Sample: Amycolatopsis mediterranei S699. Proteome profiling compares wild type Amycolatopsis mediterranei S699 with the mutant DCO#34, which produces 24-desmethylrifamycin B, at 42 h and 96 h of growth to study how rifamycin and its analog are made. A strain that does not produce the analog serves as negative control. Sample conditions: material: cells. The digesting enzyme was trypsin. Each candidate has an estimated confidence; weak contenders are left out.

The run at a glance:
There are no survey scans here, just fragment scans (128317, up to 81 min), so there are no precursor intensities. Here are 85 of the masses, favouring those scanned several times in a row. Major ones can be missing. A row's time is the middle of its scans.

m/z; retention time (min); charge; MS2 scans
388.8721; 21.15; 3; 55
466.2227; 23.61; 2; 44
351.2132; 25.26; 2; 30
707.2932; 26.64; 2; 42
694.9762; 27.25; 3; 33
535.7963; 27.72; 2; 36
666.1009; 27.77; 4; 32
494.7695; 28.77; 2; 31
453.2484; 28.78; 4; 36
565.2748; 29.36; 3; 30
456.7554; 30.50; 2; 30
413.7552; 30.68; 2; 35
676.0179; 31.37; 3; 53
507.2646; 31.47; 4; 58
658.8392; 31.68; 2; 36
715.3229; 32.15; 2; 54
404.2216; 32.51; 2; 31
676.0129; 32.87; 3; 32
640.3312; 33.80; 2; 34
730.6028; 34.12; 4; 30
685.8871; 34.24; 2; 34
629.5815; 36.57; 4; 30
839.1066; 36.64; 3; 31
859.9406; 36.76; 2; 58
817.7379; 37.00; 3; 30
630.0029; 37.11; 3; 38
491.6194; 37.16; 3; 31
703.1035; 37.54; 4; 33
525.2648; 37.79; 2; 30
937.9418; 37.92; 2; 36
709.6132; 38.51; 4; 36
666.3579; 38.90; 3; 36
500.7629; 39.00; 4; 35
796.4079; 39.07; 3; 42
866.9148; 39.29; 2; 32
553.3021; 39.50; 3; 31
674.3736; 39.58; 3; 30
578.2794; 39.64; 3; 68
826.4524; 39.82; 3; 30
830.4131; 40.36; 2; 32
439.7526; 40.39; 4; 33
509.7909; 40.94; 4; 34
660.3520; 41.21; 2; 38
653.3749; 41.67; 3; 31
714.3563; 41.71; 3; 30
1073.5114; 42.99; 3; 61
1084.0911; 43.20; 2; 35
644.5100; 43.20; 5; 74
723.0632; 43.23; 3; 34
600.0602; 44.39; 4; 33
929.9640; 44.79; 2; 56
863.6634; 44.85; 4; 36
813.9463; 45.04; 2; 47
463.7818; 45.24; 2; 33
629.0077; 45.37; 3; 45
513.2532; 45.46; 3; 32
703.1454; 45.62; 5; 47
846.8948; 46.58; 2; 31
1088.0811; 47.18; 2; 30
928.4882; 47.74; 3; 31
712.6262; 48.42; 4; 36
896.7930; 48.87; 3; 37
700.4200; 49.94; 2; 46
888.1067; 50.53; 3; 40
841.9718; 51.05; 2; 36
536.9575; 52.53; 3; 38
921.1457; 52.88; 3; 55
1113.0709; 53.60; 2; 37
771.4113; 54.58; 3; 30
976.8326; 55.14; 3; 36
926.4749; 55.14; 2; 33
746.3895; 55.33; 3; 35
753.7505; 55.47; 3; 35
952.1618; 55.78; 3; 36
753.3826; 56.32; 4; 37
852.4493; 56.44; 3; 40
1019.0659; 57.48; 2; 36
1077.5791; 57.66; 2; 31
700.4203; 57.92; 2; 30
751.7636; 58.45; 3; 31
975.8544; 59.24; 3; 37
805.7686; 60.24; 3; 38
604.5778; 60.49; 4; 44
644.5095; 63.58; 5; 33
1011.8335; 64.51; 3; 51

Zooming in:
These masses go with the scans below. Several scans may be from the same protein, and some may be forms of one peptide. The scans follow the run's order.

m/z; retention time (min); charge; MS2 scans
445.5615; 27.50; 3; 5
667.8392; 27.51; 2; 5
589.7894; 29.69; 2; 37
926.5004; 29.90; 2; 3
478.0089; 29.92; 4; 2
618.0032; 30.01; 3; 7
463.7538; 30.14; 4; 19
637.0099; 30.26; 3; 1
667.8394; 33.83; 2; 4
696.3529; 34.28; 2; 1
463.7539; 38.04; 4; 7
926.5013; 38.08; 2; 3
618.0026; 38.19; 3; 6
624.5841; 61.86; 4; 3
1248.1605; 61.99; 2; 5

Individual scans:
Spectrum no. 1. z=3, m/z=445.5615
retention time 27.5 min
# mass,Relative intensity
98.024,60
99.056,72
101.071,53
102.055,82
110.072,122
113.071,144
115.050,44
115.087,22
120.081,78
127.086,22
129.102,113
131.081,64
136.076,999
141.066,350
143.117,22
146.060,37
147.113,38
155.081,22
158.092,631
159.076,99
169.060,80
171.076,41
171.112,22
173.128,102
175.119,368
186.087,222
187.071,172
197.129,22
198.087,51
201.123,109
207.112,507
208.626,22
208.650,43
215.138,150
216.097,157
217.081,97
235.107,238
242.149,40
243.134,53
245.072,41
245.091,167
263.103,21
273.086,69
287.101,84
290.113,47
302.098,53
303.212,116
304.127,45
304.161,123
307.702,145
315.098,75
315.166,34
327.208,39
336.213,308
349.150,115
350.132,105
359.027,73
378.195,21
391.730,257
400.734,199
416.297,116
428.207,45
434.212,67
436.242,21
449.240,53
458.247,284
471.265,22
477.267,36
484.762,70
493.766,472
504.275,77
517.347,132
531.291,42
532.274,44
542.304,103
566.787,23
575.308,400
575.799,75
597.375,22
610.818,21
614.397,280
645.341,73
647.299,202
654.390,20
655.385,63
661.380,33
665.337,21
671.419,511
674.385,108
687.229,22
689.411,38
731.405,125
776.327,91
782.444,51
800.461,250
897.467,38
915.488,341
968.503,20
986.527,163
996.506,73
Leading candidate: NAYADEGPTLKR
Estimated confidence: 99%
Source protein: Large ribosomal subunit protein uL22 (rplV, A0A9R0U636)
Matched peaks:
175.119	y1
303.212	y2
416.297	y3
208.650	y3++
517.347	y4
614.397	y5
307.702	y5++
671.419	y6
336.213	y6++
800.461	y7
400.734	y7++
915.488	y8
458.247	y8++
986.527	y9
493.766	y9++
610.818	y11++
186.087	b2
349.150	b3
597.375	y5-NH3
654.390	y6-NH3
327.208	y6-H2O++
782.444	y7-H2O
391.730	y7-H2O++
449.240	y8-H2O++
484.762	y9-H2O++
566.787	y10-NH3++
169.060	b2-NH3
158.092	a2
127.086	internal GP-CO
155.081	internal GP
159.076	internal AD-CO
187.071	internal AD
197.129	internal TL-H2O
207.112	internal AY-CO
215.138	internal TL
235.107	internal AY
302.098	internal DEG
350.132	internal YAD
102.055	immonium E
136.076	immonium Y

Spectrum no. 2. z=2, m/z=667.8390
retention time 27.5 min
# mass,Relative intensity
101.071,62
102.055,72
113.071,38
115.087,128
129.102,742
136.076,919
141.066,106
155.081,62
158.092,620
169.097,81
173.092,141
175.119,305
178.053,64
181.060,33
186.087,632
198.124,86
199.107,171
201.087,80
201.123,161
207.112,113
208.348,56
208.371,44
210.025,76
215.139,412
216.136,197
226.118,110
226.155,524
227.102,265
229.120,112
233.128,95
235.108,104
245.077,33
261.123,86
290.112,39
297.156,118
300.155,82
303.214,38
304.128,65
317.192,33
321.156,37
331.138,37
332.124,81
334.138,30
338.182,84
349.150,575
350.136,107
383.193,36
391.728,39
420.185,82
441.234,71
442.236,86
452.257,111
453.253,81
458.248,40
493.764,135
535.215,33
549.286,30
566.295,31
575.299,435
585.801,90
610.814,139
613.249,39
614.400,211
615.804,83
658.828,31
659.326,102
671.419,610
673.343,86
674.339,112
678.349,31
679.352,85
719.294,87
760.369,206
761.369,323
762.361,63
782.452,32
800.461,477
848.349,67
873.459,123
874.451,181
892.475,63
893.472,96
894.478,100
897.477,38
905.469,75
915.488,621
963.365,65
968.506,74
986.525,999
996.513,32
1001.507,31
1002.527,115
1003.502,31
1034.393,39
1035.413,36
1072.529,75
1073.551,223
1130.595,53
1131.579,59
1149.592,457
The same neutral mass as scan 1, in a different charge state and at about the same time. Recurring here: that scan's y5, y6, y7, y8, y8++, y9, y9++ and y11++.
Leading candidate: NAYADEGPTLKR
Estimated confidence: 99%
Source protein: Large ribosomal subunit protein uL22 (rplV, A0A9R0U636)
Matched peaks:
175.119	y1
303.214	y2
614.400	y5
671.419	y6
800.461	y7
915.488	y8
458.248	y8++
986.525	y9
493.764	y9++
1149.592	y10
575.299	y10++
610.814	y11++
186.087	b2
349.150	b3
420.185	b4
535.215	b5
782.452	y7-H2O
391.728	y7-H2O++
897.477	y8-H2O
968.506	y9-H2O
1131.579	y10-H2O
566.295	y10-H2O++
331.138	b3-H2O
332.124	b3-NH3
158.092	a2
321.156	a3
658.828	precursor-H2O++
659.326	precursor-NH3++
155.081	internal GP
199.107	internal PT
207.112	internal AY-CO
215.139	internal TL
235.108	internal AY
245.077	internal DE
350.136	internal YAD
102.055	immonium E
136.076	immonium Y

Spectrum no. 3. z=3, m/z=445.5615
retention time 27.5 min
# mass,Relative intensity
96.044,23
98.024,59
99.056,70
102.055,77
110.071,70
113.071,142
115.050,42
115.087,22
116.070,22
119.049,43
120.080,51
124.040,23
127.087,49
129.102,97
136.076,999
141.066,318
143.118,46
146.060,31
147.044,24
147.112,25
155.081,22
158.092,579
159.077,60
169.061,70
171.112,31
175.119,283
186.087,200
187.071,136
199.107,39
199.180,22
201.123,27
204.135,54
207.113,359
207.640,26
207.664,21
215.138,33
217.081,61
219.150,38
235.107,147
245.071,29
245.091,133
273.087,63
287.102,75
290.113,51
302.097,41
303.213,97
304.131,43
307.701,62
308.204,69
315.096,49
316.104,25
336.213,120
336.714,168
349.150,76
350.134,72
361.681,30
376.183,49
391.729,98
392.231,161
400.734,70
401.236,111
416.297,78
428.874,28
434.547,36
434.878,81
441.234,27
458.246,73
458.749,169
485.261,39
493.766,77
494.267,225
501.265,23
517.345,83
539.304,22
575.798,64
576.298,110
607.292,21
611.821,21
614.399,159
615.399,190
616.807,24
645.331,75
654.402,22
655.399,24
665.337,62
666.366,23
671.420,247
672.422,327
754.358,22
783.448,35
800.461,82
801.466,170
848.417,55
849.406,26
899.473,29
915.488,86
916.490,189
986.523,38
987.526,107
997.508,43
Same precursor as scan 1 and at about the same time. Recurring here: scan 1's y6, y6++, y7, y7++, y8, y8++, y9 and y9++.
Leading candidate: NAYADEGPTLKR
Estimated confidence: 99%
Source protein: Large ribosomal subunit protein uL22 (rplV, A0A9R0U636)
Matched peaks:
175.119	y1
303.213	y2
416.297	y3
517.345	y4
614.399	y5
307.701	y5++
671.420	y6
336.213	y6++
800.461	y7
400.734	y7++
915.488	y8
458.246	y8++
986.523	y9
493.766	y9++
186.087	b2
349.150	b3
391.729	y7-H2O++
169.061	b2-NH3
158.092	a2
302.097	internal DEG
350.134	internal YAD
102.055	immonium E
136.076	immonium Y

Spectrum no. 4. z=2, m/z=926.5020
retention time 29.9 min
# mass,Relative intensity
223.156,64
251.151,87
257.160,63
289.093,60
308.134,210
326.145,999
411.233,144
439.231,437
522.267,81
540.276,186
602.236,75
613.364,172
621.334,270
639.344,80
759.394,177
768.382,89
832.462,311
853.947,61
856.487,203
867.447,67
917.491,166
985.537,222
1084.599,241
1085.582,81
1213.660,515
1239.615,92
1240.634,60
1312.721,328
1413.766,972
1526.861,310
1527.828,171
Leading candidate: TSHITVEVESRPAVAQK
Estimated confidence: 99%
Source protein: Large ribosomal subunit protein uL22 (rplV, A0A9R0U636)
Matched peaks:
613.364	y6
856.487	y8
985.537	y9
1084.599	y10
1213.660	y11
1312.721	y12
1413.766	y13
1526.861	y14
832.462	y15++
326.145	b3
439.231	b4
540.276	b5
639.344	b6
768.382	b7
867.447	b8
1239.615	b11
257.160	y2-H2O
308.134	b3-H2O
522.267	b5-H2O
621.334	b6-H2O
411.233	a4
917.491	precursor-H2O++
223.156	internal HI-CO
251.151	internal HI

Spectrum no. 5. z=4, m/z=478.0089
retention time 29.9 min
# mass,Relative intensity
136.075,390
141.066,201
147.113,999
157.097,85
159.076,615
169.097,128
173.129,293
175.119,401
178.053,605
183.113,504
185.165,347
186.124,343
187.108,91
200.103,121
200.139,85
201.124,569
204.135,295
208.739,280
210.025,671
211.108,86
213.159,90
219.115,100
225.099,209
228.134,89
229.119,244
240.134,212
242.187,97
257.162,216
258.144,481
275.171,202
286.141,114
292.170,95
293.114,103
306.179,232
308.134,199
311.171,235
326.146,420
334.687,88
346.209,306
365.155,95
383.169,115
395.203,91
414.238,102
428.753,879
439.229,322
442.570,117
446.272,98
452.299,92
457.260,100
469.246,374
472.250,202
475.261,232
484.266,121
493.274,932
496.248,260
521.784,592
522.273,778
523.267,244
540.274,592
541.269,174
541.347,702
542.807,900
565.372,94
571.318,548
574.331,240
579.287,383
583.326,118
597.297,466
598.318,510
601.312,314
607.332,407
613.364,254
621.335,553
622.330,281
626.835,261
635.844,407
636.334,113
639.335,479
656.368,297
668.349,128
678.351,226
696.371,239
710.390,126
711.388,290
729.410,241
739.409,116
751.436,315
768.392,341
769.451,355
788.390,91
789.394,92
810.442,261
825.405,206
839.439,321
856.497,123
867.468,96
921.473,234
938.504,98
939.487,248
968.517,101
Leading candidate: (+57.02)-TSHITVEVESRPAVAQK
Estimated confidence: 25%
Other contenders: TSH(+57.02)ITVEVESRPAVAQK, 15%; TSHITVE(+57.02)VESRPAVAQK, 15%; TSHITVEVE(+57.02)SRPAVAQK, 10%; none of these, 35%
Source protein: Large ribosomal subunit protein uL22 (rplV, A0A9R0U636), if the peptide is right
Matched peaks for the leading candidate:
147.113	y1
275.171	y2
346.209	y3
613.364	y6
257.162	y7+++
856.497	y8
428.753	y8++
493.274	y9++
542.807	y10++
607.332	y11++
159.076	b1
383.169	b3
496.248	b4
597.297	b5
696.371	b6
825.405	b7
258.144	y2-NH3
968.517	y9-NH3
484.266	y9-H2O++
598.318	y11-H2O++
867.468	y16-NH3++
365.155	b3-H2O
579.287	b5-H2O
678.351	b6-H2O
439.229	internal SHIT
472.250	internal VESR

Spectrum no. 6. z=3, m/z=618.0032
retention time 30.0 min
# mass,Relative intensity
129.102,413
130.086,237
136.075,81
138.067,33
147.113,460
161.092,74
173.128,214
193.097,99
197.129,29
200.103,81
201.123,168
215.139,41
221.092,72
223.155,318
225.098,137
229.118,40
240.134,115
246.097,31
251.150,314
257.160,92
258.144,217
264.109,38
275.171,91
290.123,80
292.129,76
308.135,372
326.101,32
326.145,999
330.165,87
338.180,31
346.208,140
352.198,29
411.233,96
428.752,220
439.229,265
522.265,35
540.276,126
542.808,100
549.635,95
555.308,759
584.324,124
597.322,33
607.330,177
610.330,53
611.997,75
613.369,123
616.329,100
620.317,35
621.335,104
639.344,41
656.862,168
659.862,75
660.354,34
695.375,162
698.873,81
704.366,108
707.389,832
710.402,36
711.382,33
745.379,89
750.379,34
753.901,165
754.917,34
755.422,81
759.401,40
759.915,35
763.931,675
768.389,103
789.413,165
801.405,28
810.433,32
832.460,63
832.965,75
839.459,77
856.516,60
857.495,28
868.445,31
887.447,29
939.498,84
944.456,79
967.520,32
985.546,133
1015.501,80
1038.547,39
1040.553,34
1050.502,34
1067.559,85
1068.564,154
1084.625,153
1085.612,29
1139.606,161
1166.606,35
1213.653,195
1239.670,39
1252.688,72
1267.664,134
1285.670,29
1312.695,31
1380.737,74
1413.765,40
The same neutral mass as scan 4, at another charge and at about the same time. Shared peaks include scan 4's b5, b6, b7, y6, y9, y11, y13 and y15++.
Leading candidate: TSHITVEVESRPAVAQK
Estimated confidence: 99%
Source protein: Large ribosomal subunit protein uL22 (rplV, A0A9R0U636)
Matched peaks:
147.113	y1
275.171	y2
346.208	y3
613.369	y6
428.752	y8++
985.546	y9
1084.625	y10
542.808	y10++
1213.653	y11
607.330	y11++
656.862	y12++
1413.765	y13
707.389	y13++
763.931	y14++
832.460	y15++
555.308	y15+++
584.324	y16+++
326.145	b3
439.229	b4
540.276	b5
639.344	b6
768.389	b7
620.317	b11++
704.366	b13++
753.901	b14++
789.413	b15++
129.102	y1-H2O
130.086	y1-NH3
257.160	y2-H2O
258.144	y2-NH3
967.520	y9-H2O
698.873	y13-NH3++
754.917	y14-H2O++
755.422	y14-NH3++
308.135	b3-H2O
522.265	b5-H2O
621.335	b6-H2O
750.379	b7-H2O
745.379	b14-NH3++
161.092	a2
411.233	a4
611.997	precursor-H2O+++
173.128	internal TV-CO
197.129	internal IT-H2O
200.103	internal AQ
201.123	internal TV
215.139	internal IT
223.155	internal HI-CO
225.098	internal SH
229.118	internal VE
251.150	internal HI
330.165	internal TVE
338.180	internal SHI
352.198	internal HIT
832.965	y15++ M+1

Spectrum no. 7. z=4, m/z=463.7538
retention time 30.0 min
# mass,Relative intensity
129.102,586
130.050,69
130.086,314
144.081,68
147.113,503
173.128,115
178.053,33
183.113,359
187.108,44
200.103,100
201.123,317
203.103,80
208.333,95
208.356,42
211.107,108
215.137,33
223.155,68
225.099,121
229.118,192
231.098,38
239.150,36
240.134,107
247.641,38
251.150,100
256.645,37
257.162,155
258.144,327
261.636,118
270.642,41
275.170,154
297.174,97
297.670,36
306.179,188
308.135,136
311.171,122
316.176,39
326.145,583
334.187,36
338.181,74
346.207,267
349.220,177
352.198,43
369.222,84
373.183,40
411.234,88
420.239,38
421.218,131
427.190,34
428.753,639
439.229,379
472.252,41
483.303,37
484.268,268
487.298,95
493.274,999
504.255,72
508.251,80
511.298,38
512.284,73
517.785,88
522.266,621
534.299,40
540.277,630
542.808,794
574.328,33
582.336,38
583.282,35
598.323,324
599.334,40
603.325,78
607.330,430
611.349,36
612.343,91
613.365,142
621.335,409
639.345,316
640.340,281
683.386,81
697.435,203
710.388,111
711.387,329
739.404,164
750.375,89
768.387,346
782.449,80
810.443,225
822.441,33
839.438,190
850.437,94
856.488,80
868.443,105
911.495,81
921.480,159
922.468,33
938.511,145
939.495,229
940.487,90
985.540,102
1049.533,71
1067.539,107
The same neutral mass as scan 6, at another charge and at about the same time. The peaks in common include scan 6's y1, y2, y3, y6, y8++, y9, y10++ and y11++.
Leading candidate: TSHITVEVESRPAVAQK
Estimated confidence: 99%
Source protein: Large ribosomal subunit protein uL22 (rplV, A0A9R0U636)
Matched peaks:
147.113	y1
275.170	y2
346.207	y3
613.365	y6
257.162	y7+++
428.753	y8++
985.540	y9
493.274	y9++
542.808	y10++
607.330	y11++
326.145	b3
439.229	b4
540.277	b5
270.642	b5++
639.345	b6
768.387	b7
129.102	y1-H2O
130.086	y1-NH3
258.144	y2-NH3
420.239	y8-NH3++
484.268	y9-H2O++
534.299	y10-NH3++
598.323	y11-H2O++
308.135	b3-H2O
421.218	b4-H2O
522.266	b5-H2O
261.636	b5-H2O++
621.335	b6-H2O
311.171	b6-H2O++
750.375	b7-H2O
411.234	a4
512.284	a5
611.349	a6
173.128	internal TV-CO
183.113	internal TV-H2O
200.103	internal AQ
201.123	internal TV
211.107	internal VE-H2O
215.137	internal IT
223.155	internal HI-CO
225.099	internal SH
229.118	internal VE
251.150	internal HI
334.187	internal HIT-H2O
338.181	internal SHI
352.198	internal HIT
373.183	internal ESR
472.252	internal VESR

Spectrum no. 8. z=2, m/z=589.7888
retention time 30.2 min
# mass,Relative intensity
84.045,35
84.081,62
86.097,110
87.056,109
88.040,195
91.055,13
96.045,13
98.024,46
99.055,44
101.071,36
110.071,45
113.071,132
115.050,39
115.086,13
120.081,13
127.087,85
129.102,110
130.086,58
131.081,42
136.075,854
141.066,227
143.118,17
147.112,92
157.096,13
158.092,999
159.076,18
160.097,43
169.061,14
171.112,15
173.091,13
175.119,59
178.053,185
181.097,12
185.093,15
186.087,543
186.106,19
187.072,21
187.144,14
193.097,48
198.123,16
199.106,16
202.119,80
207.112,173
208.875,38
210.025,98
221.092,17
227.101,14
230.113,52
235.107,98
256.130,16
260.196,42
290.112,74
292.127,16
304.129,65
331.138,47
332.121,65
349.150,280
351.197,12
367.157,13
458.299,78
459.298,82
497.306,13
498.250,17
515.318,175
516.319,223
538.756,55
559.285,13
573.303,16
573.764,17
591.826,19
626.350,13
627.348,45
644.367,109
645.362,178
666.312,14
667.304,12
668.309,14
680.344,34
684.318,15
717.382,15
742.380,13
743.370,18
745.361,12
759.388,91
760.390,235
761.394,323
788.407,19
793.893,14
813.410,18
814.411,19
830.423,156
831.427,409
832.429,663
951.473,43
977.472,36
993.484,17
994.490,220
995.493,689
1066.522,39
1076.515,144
Relative to scan 1, this peptide measures about 156.10 Da lighter. Recurring here: scan 1's b2 and b3. Shifted by that mass: scan 1's y2 to 147.112 (y1 here), y3 to 260.196 (y2 here), y5 to 458.299 (y4 here), y6 to 515.318 (y5 here), y7 to 644.367 (y6 here).
Leading candidate: NAYADEGPTLK
Estimated confidence: 99%
Source protein: Large ribosomal subunit protein uL22 (rplV, A0A9R0U636)
Matched peaks:
147.112	y1
260.196	y2
458.299	y4
515.318	y5
644.367	y6
759.388	y7
830.423	y8
993.484	y9
186.087	b2
349.150	b3
129.102	y1-H2O
130.086	y1-NH3
497.306	y5-H2O
626.350	y6-H2O
813.410	y8-NH3
169.061	b2-NH3
331.138	b3-H2O
332.121	b3-NH3
87.056	a1
158.092	a2
256.130	internal GPT
84.045	immonium E-H2O
84.081	immonium K-NH3
86.097	immonium L/I
88.040	immonium D
136.075	immonium Y

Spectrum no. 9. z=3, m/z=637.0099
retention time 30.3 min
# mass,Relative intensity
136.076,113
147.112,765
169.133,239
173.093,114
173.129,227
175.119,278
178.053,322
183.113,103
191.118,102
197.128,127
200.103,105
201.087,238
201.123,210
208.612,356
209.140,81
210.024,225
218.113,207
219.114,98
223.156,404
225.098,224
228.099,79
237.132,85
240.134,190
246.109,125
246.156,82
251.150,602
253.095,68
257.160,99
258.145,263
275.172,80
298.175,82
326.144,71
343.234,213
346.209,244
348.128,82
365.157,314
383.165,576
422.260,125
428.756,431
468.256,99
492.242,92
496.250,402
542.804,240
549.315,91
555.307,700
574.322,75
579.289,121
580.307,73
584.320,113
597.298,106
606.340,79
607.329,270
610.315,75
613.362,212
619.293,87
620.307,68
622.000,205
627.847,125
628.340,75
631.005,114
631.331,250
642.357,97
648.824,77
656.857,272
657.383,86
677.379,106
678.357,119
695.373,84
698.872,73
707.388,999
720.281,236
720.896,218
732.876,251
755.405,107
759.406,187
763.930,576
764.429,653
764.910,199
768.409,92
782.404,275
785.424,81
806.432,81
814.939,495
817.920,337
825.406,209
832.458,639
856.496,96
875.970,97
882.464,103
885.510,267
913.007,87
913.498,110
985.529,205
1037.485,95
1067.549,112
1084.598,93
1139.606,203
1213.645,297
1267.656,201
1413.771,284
Relative to scan 4, the neutral mass is about 57.02 Da heavier. Recurring here: scan 4's y6, y8, y9, y10, y11, y13 and y15++. Moved by the same mass: that scan's b3 to 383.165, b4 to 496.250, b5 to 597.298, b7 to 825.406.
Leading candidate: (+57.02)-TSHITVEVESRPAVAQK
Estimated confidence: 85%
Other contenders: none of these, 15%
Source protein: Large ribosomal subunit protein uL22 (rplV, A0A9R0U636)
Matched peaks:
147.112	y1
275.172	y2
346.209	y3
613.362	y6
856.496	y8
428.756	y8++
985.529	y9
1084.598	y10
542.804	y10++
1213.645	y11
607.329	y11++
656.857	y12++
1413.771	y13
707.388	y13++
763.930	y14++
832.458	y15++
555.307	y15+++
875.970	y16++
584.320	y16+++
246.109	b2
383.165	b3
496.250	b4
597.298	b5
825.406	b7
648.824	b11++
732.876	b13++
782.404	b14++
817.920	b15++
257.160	y2-H2O
258.145	y2-NH3
698.872	y13-NH3++
755.405	y14-NH3++
228.099	b2-H2O
365.157	b3-H2O
579.289	b5-H2O
678.357	b6-H2O
218.113	a2
468.256	a4
631.005	precursor-H2O+++
631.331	precursor-NH3+++
173.129	internal TV-CO
183.113	internal TV-H2O
200.103	internal AQ
201.123	internal TV
223.156	internal HI-CO
225.098	internal SH
251.150	internal HI
764.429	y14++ M+1

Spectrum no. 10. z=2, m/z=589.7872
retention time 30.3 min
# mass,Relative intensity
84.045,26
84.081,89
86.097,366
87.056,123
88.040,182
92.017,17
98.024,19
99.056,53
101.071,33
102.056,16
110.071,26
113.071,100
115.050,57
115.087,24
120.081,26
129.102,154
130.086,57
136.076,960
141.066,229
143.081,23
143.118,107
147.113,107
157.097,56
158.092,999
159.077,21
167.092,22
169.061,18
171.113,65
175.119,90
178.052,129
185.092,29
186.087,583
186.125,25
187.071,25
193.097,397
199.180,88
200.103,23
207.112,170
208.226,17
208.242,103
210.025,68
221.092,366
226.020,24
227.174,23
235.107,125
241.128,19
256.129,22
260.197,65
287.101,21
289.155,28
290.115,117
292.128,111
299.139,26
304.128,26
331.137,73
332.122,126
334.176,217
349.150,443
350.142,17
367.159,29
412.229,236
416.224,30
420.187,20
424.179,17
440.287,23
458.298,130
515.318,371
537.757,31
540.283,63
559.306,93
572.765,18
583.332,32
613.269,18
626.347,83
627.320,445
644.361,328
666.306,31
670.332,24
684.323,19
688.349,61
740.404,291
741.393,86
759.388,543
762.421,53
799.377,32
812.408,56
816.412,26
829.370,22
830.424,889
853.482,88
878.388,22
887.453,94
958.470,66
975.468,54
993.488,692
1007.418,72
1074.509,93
Same precursor as scan 8 and at about the same time. The peaks in common include that scan's y1, y2, y4, y5, y6, y7, y8 and y9.
Leading candidate: NAYADEGPTLK
Estimated confidence: 99%
Source protein: Large ribosomal subunit protein uL22 (rplV, A0A9R0U636)
Matched peaks:
147.113	y1
260.197	y2
458.298	y4
515.318	y5
644.361	y6
759.388	y7
830.424	y8
993.488	y9
186.087	b2
349.150	b3
420.187	b4
129.102	y1-H2O
130.086	y1-NH3
440.287	y4-H2O
626.347	y6-H2O
812.408	y8-H2O
169.061	b2-NH3
331.137	b3-H2O
332.122	b3-NH3
87.056	a1
158.092	a2
159.077	internal AD-CO
187.071	internal AD
207.112	internal AY-CO
235.107	internal AY
256.129	internal GPT
84.045	immonium E-H2O
84.081	immonium K-NH3
86.097	immonium L/I
88.040	immonium D
102.056	immonium E
136.076	immonium Y
Probably co-isolated: GYAAQEPDSLK [z=2] - b2 221.092, b3 292.128, y5 559.306, y6 688.349, y7 816.412

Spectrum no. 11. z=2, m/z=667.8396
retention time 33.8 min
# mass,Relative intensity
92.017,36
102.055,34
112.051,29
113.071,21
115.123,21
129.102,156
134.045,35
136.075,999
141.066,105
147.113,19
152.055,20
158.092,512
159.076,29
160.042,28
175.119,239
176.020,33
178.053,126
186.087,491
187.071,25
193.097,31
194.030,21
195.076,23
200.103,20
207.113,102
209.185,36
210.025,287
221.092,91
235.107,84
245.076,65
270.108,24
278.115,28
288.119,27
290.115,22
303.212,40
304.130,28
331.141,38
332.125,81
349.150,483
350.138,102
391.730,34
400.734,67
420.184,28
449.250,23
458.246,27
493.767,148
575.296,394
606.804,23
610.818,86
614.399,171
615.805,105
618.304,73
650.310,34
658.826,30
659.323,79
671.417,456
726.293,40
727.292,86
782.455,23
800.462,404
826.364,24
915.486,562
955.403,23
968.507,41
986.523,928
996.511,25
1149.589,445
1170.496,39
The same precursor as scan 2, but 6 min later. The peaks in common include scan 2's y7, y8, y8++, y9, y9++, y10, y10++ and y11++.
Leading candidate: NAYADEGPTLKR
Estimated confidence: 99%
Source protein: Large ribosomal subunit protein uL22 (rplV, A0A9R0U636)
Matched peaks:
175.119	y1
303.212	y2
614.399	y5
671.417	y6
800.462	y7
400.734	y7++
915.486	y8
458.246	y8++
986.523	y9
493.767	y9++
1149.589	y10
575.296	y10++
610.818	y11++
186.087	b2
349.150	b3
420.184	b4
782.455	y7-H2O
391.730	y7-H2O++
968.507	y9-H2O
331.141	b3-H2O
332.125	b3-NH3
158.092	a2
658.826	precursor-H2O++
659.323	precursor-NH3++
159.076	internal AD-CO
187.071	internal AD
207.113	internal AY-CO
235.107	internal AY
245.076	internal DE
102.055	immonium E
136.075	immonium Y

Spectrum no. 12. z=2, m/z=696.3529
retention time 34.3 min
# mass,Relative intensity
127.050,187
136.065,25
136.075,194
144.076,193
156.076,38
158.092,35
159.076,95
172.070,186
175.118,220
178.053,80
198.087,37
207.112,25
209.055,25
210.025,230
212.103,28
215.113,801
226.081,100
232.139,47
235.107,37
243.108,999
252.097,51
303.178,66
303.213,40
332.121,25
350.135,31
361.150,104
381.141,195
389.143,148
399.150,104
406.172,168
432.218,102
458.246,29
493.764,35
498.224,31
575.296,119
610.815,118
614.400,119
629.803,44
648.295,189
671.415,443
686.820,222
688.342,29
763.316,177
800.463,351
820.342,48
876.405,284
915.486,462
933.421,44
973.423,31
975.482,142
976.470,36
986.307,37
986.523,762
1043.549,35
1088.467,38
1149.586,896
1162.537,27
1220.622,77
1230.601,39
Relative to scan 11, the neutral mass is about 57.03 Da heavier. Shared peaks include scan 11's y7, y8, y8++, y9, y9++, y10, y10++ and y11++. Moved by the same mass: scan 11's b2 to 243.108, b3 to 406.172.
Leading candidate: (+57.02)-NAYADEGPTLKR
Estimated confidence: 70%
Other contenders: none of these, 30%
Source protein: Large ribosomal subunit protein uL22 (rplV, A0A9R0U636), if the peptide is right
Matched peaks:
175.118	y1
303.213	y2
614.400	y5
671.415	y6
800.463	y7
915.486	y8
458.246	y8++
986.523	y9
493.764	y9++
1149.586	y10
575.296	y10++
1220.622	y11
610.815	y11++
172.070	b1
243.108	b2
406.172	b3
158.092	y1-NH3
226.081	b2-NH3
389.143	b3-NH3
144.076	a1
215.113	a2
207.112	internal AY-CO
235.107	internal AY
350.135	internal YAD
399.150	internal DEGP
136.075	immonium Y

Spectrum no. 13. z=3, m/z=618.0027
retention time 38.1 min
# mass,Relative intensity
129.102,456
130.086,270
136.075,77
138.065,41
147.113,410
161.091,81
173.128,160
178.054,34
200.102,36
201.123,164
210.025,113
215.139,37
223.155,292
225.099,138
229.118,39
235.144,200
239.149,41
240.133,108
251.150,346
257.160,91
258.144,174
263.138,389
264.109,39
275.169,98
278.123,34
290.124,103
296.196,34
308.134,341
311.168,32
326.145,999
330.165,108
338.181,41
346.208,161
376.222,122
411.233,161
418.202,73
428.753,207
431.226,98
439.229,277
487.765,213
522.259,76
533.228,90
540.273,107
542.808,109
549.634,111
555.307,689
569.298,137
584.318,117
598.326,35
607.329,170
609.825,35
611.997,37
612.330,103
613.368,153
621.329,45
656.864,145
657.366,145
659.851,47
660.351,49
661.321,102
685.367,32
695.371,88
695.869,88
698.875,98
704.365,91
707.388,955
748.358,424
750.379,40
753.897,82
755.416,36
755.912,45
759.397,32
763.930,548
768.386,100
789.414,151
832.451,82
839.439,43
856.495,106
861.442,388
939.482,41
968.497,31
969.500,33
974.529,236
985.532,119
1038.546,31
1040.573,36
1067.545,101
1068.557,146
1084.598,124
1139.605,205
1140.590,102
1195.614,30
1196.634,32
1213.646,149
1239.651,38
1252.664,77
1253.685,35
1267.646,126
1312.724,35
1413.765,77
The same neutral mass as scan 7, in a different charge state, but 8 min later. Recurring here: scan 7's y1, y2, y3, y6, y8++, y9, y10++ and y11++.
Leading candidate: TSHITVEVESRPAVAQK
Estimated confidence: 99%
Source protein: Large ribosomal subunit protein uL22 (rplV, A0A9R0U636)
Matched peaks:
147.113	y1
275.169	y2
346.208	y3
613.368	y6
856.495	y8
428.753	y8++
985.532	y9
1084.598	y10
542.808	y10++
1213.646	y11
607.329	y11++
1312.724	y12
656.864	y12++
1413.765	y13
707.388	y13++
763.930	y14++
832.451	y15++
555.307	y15+++
584.318	y16+++
326.145	b3
439.229	b4
540.273	b5
768.386	b7
704.365	b13++
753.897	b14++
789.414	b15++
129.102	y1-H2O
130.086	y1-NH3
257.160	y2-H2O
258.144	y2-NH3
1196.634	y11-NH3
598.326	y11-H2O++
698.875	y13-NH3++
755.416	y14-NH3++
308.134	b3-H2O
522.259	b5-H2O
621.329	b6-H2O
311.168	b6-H2O++
750.379	b7-H2O
161.091	a2
411.233	a4
611.997	precursor-H2O+++
612.330	precursor-NH3+++
173.128	internal TV-CO
200.102	internal AQ
201.123	internal TV
215.139	internal IT
223.155	internal HI-CO
225.099	internal SH
229.118	internal VE
251.150	internal HI
330.165	internal TVE
338.181	internal SHI
657.366	y12++ M+1
755.912	y14-NH3++ M+1

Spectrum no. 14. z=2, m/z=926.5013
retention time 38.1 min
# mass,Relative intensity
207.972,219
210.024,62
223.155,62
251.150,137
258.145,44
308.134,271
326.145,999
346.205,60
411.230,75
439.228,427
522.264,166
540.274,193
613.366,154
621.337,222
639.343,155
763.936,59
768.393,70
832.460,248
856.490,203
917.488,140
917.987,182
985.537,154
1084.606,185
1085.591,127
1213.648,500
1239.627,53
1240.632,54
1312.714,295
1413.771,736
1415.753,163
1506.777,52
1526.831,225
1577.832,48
The same neutral mass as scan 6, in a different charge state, but 8 min later. Recurring here: scan 6's y3, y6, y9, y10, y11, y13, y14++ and y15++.
Leading candidate: TSHITVEVESRPAVAQK
Estimated confidence: 99%
Source protein: Large ribosomal subunit protein uL22 (rplV, A0A9R0U636)
Matched peaks:
346.205	y3
613.366	y6
856.490	y8
985.537	y9
1084.606	y10
1213.648	y11
1312.714	y12
1413.771	y13
1526.831	y14
763.936	y14++
832.460	y15++
326.145	b3
439.228	b4
540.274	b5
639.343	b6
768.393	b7
1239.627	b11
1506.777	b14
1577.832	b15
258.145	y2-NH3
308.134	b3-H2O
522.264	b5-H2O
621.337	b6-H2O
411.230	a4
917.488	precursor-H2O++
917.987	precursor-NH3++
223.155	internal HI-CO
251.150	internal HI
1240.632	b11 M+1

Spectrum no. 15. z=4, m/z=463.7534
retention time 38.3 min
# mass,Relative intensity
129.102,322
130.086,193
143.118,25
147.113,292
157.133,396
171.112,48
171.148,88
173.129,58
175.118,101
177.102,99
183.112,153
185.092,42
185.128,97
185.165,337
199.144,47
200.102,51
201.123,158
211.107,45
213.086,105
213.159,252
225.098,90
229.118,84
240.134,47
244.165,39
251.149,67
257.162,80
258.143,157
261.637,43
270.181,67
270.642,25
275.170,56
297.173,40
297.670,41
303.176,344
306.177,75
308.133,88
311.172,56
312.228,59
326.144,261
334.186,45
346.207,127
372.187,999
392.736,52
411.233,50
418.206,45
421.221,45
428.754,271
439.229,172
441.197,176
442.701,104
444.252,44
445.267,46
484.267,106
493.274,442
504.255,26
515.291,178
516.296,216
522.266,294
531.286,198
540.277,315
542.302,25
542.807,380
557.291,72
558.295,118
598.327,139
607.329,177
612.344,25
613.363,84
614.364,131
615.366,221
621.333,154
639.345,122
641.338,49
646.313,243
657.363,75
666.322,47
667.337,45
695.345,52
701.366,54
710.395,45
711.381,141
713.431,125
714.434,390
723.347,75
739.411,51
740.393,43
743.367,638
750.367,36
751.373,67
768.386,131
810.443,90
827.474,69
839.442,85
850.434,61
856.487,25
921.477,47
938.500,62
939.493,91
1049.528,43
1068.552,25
Same precursor as scan 7, but 8 min later. The peaks in common include that scan's y2, y3, y6, y7+++, y8++, y9++, y10++ and y11++.
Leading candidate: TSHITVEVESRPAVAQK
Estimated confidence: 99%
Source protein: Large ribosomal subunit protein uL22 (rplV, A0A9R0U636)
Matched peaks:
147.113	y1
275.170	y2
346.207	y3
613.363	y6
257.162	y7+++
428.754	y8++
493.274	y9++
542.807	y10++
607.329	y11++
326.144	b3
439.229	b4
540.277	b5
270.642	b5++
639.345	b6
768.386	b7
129.102	y1-H2O
130.086	y1-NH3
258.143	y2-NH3
484.267	y9-H2O++
598.327	y11-H2O++
308.133	b3-H2O
421.221	b4-H2O
522.266	b5-H2O
261.637	b5-H2O++
621.333	b6-H2O
311.172	b6-H2O++
411.233	a4
740.393	a7

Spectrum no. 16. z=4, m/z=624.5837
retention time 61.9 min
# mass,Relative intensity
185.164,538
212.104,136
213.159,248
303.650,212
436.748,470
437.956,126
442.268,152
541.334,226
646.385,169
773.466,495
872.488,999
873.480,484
Leading candidate: VLASAVANAENNLQLDPETLWVK
Estimated confidence: 60%
Other contenders: none of these, 40%
Source protein: Large ribosomal subunit protein uL22 (rplV, A0A9R0U636), if the peptide is right
Matched peaks:
646.385	y5
872.488	y7
436.748	y7++
213.159	b2
442.268	b5
541.334	b6
185.164	a2

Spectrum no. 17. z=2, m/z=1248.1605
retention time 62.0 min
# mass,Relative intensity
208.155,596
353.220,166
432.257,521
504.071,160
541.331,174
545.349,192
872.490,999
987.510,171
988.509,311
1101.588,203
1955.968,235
Leading candidate: VLASAVANAENNLQLDPETLWVK
Estimated confidence: 60%
Other contenders: none of these, 40%
Source protein: Large ribosomal subunit protein uL22 (rplV, A0A9R0U636), if the peptide is right
Matched peaks:
432.257	y3
545.349	y4
872.490	y7
987.510	y8
541.331	b6
353.220	b4-H2O

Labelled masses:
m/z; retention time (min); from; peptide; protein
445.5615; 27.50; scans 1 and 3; NAYADEGPTLKR; rplV
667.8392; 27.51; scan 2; NAYADEGPTLKR; rplV
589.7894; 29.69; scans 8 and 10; NAYADEGPTLK; rplV
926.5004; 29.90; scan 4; TSHITVEVESRPAVAQK; rplV
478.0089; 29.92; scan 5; (+57.02)-TSHITVEVESRPAVAQK (only a guess); rplV, if the peptide is right
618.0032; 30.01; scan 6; TSHITVEVESRPAVAQK; rplV
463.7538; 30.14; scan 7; TSHITVEVESRPAVAQK; rplV
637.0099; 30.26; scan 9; (+57.02)-TSHITVEVESRPAVAQK; rplV
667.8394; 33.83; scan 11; NAYADEGPTLKR; rplV
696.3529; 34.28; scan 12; (+57.02)-NAYADEGPTLKR (uncertain); rplV, if the peptide is right
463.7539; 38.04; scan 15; TSHITVEVESRPAVAQK; rplV
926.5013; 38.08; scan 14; TSHITVEVESRPAVAQK; rplV
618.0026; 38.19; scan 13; TSHITVEVESRPAVAQK; rplV
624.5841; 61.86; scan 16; VLASAVANAENNLQLDPETLWVK (uncertain); rplV, if the peptide is right
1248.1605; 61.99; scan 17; VLASAVANAENNLQLDPETLWVK (uncertain); rplV, if the peptide is right

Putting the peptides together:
- Scans 1, 2, 3, 4, 6, 7, 8, 9, 10, 11, 13, 14 and 15: 3 peptides of Large ribosomal subunit protein uL22 (rplV, A0A9R0U636). These scans cover residues 86-97 and 113-129 of its 139 residues. Scans 5, 12, 16 and 17 may belong here too.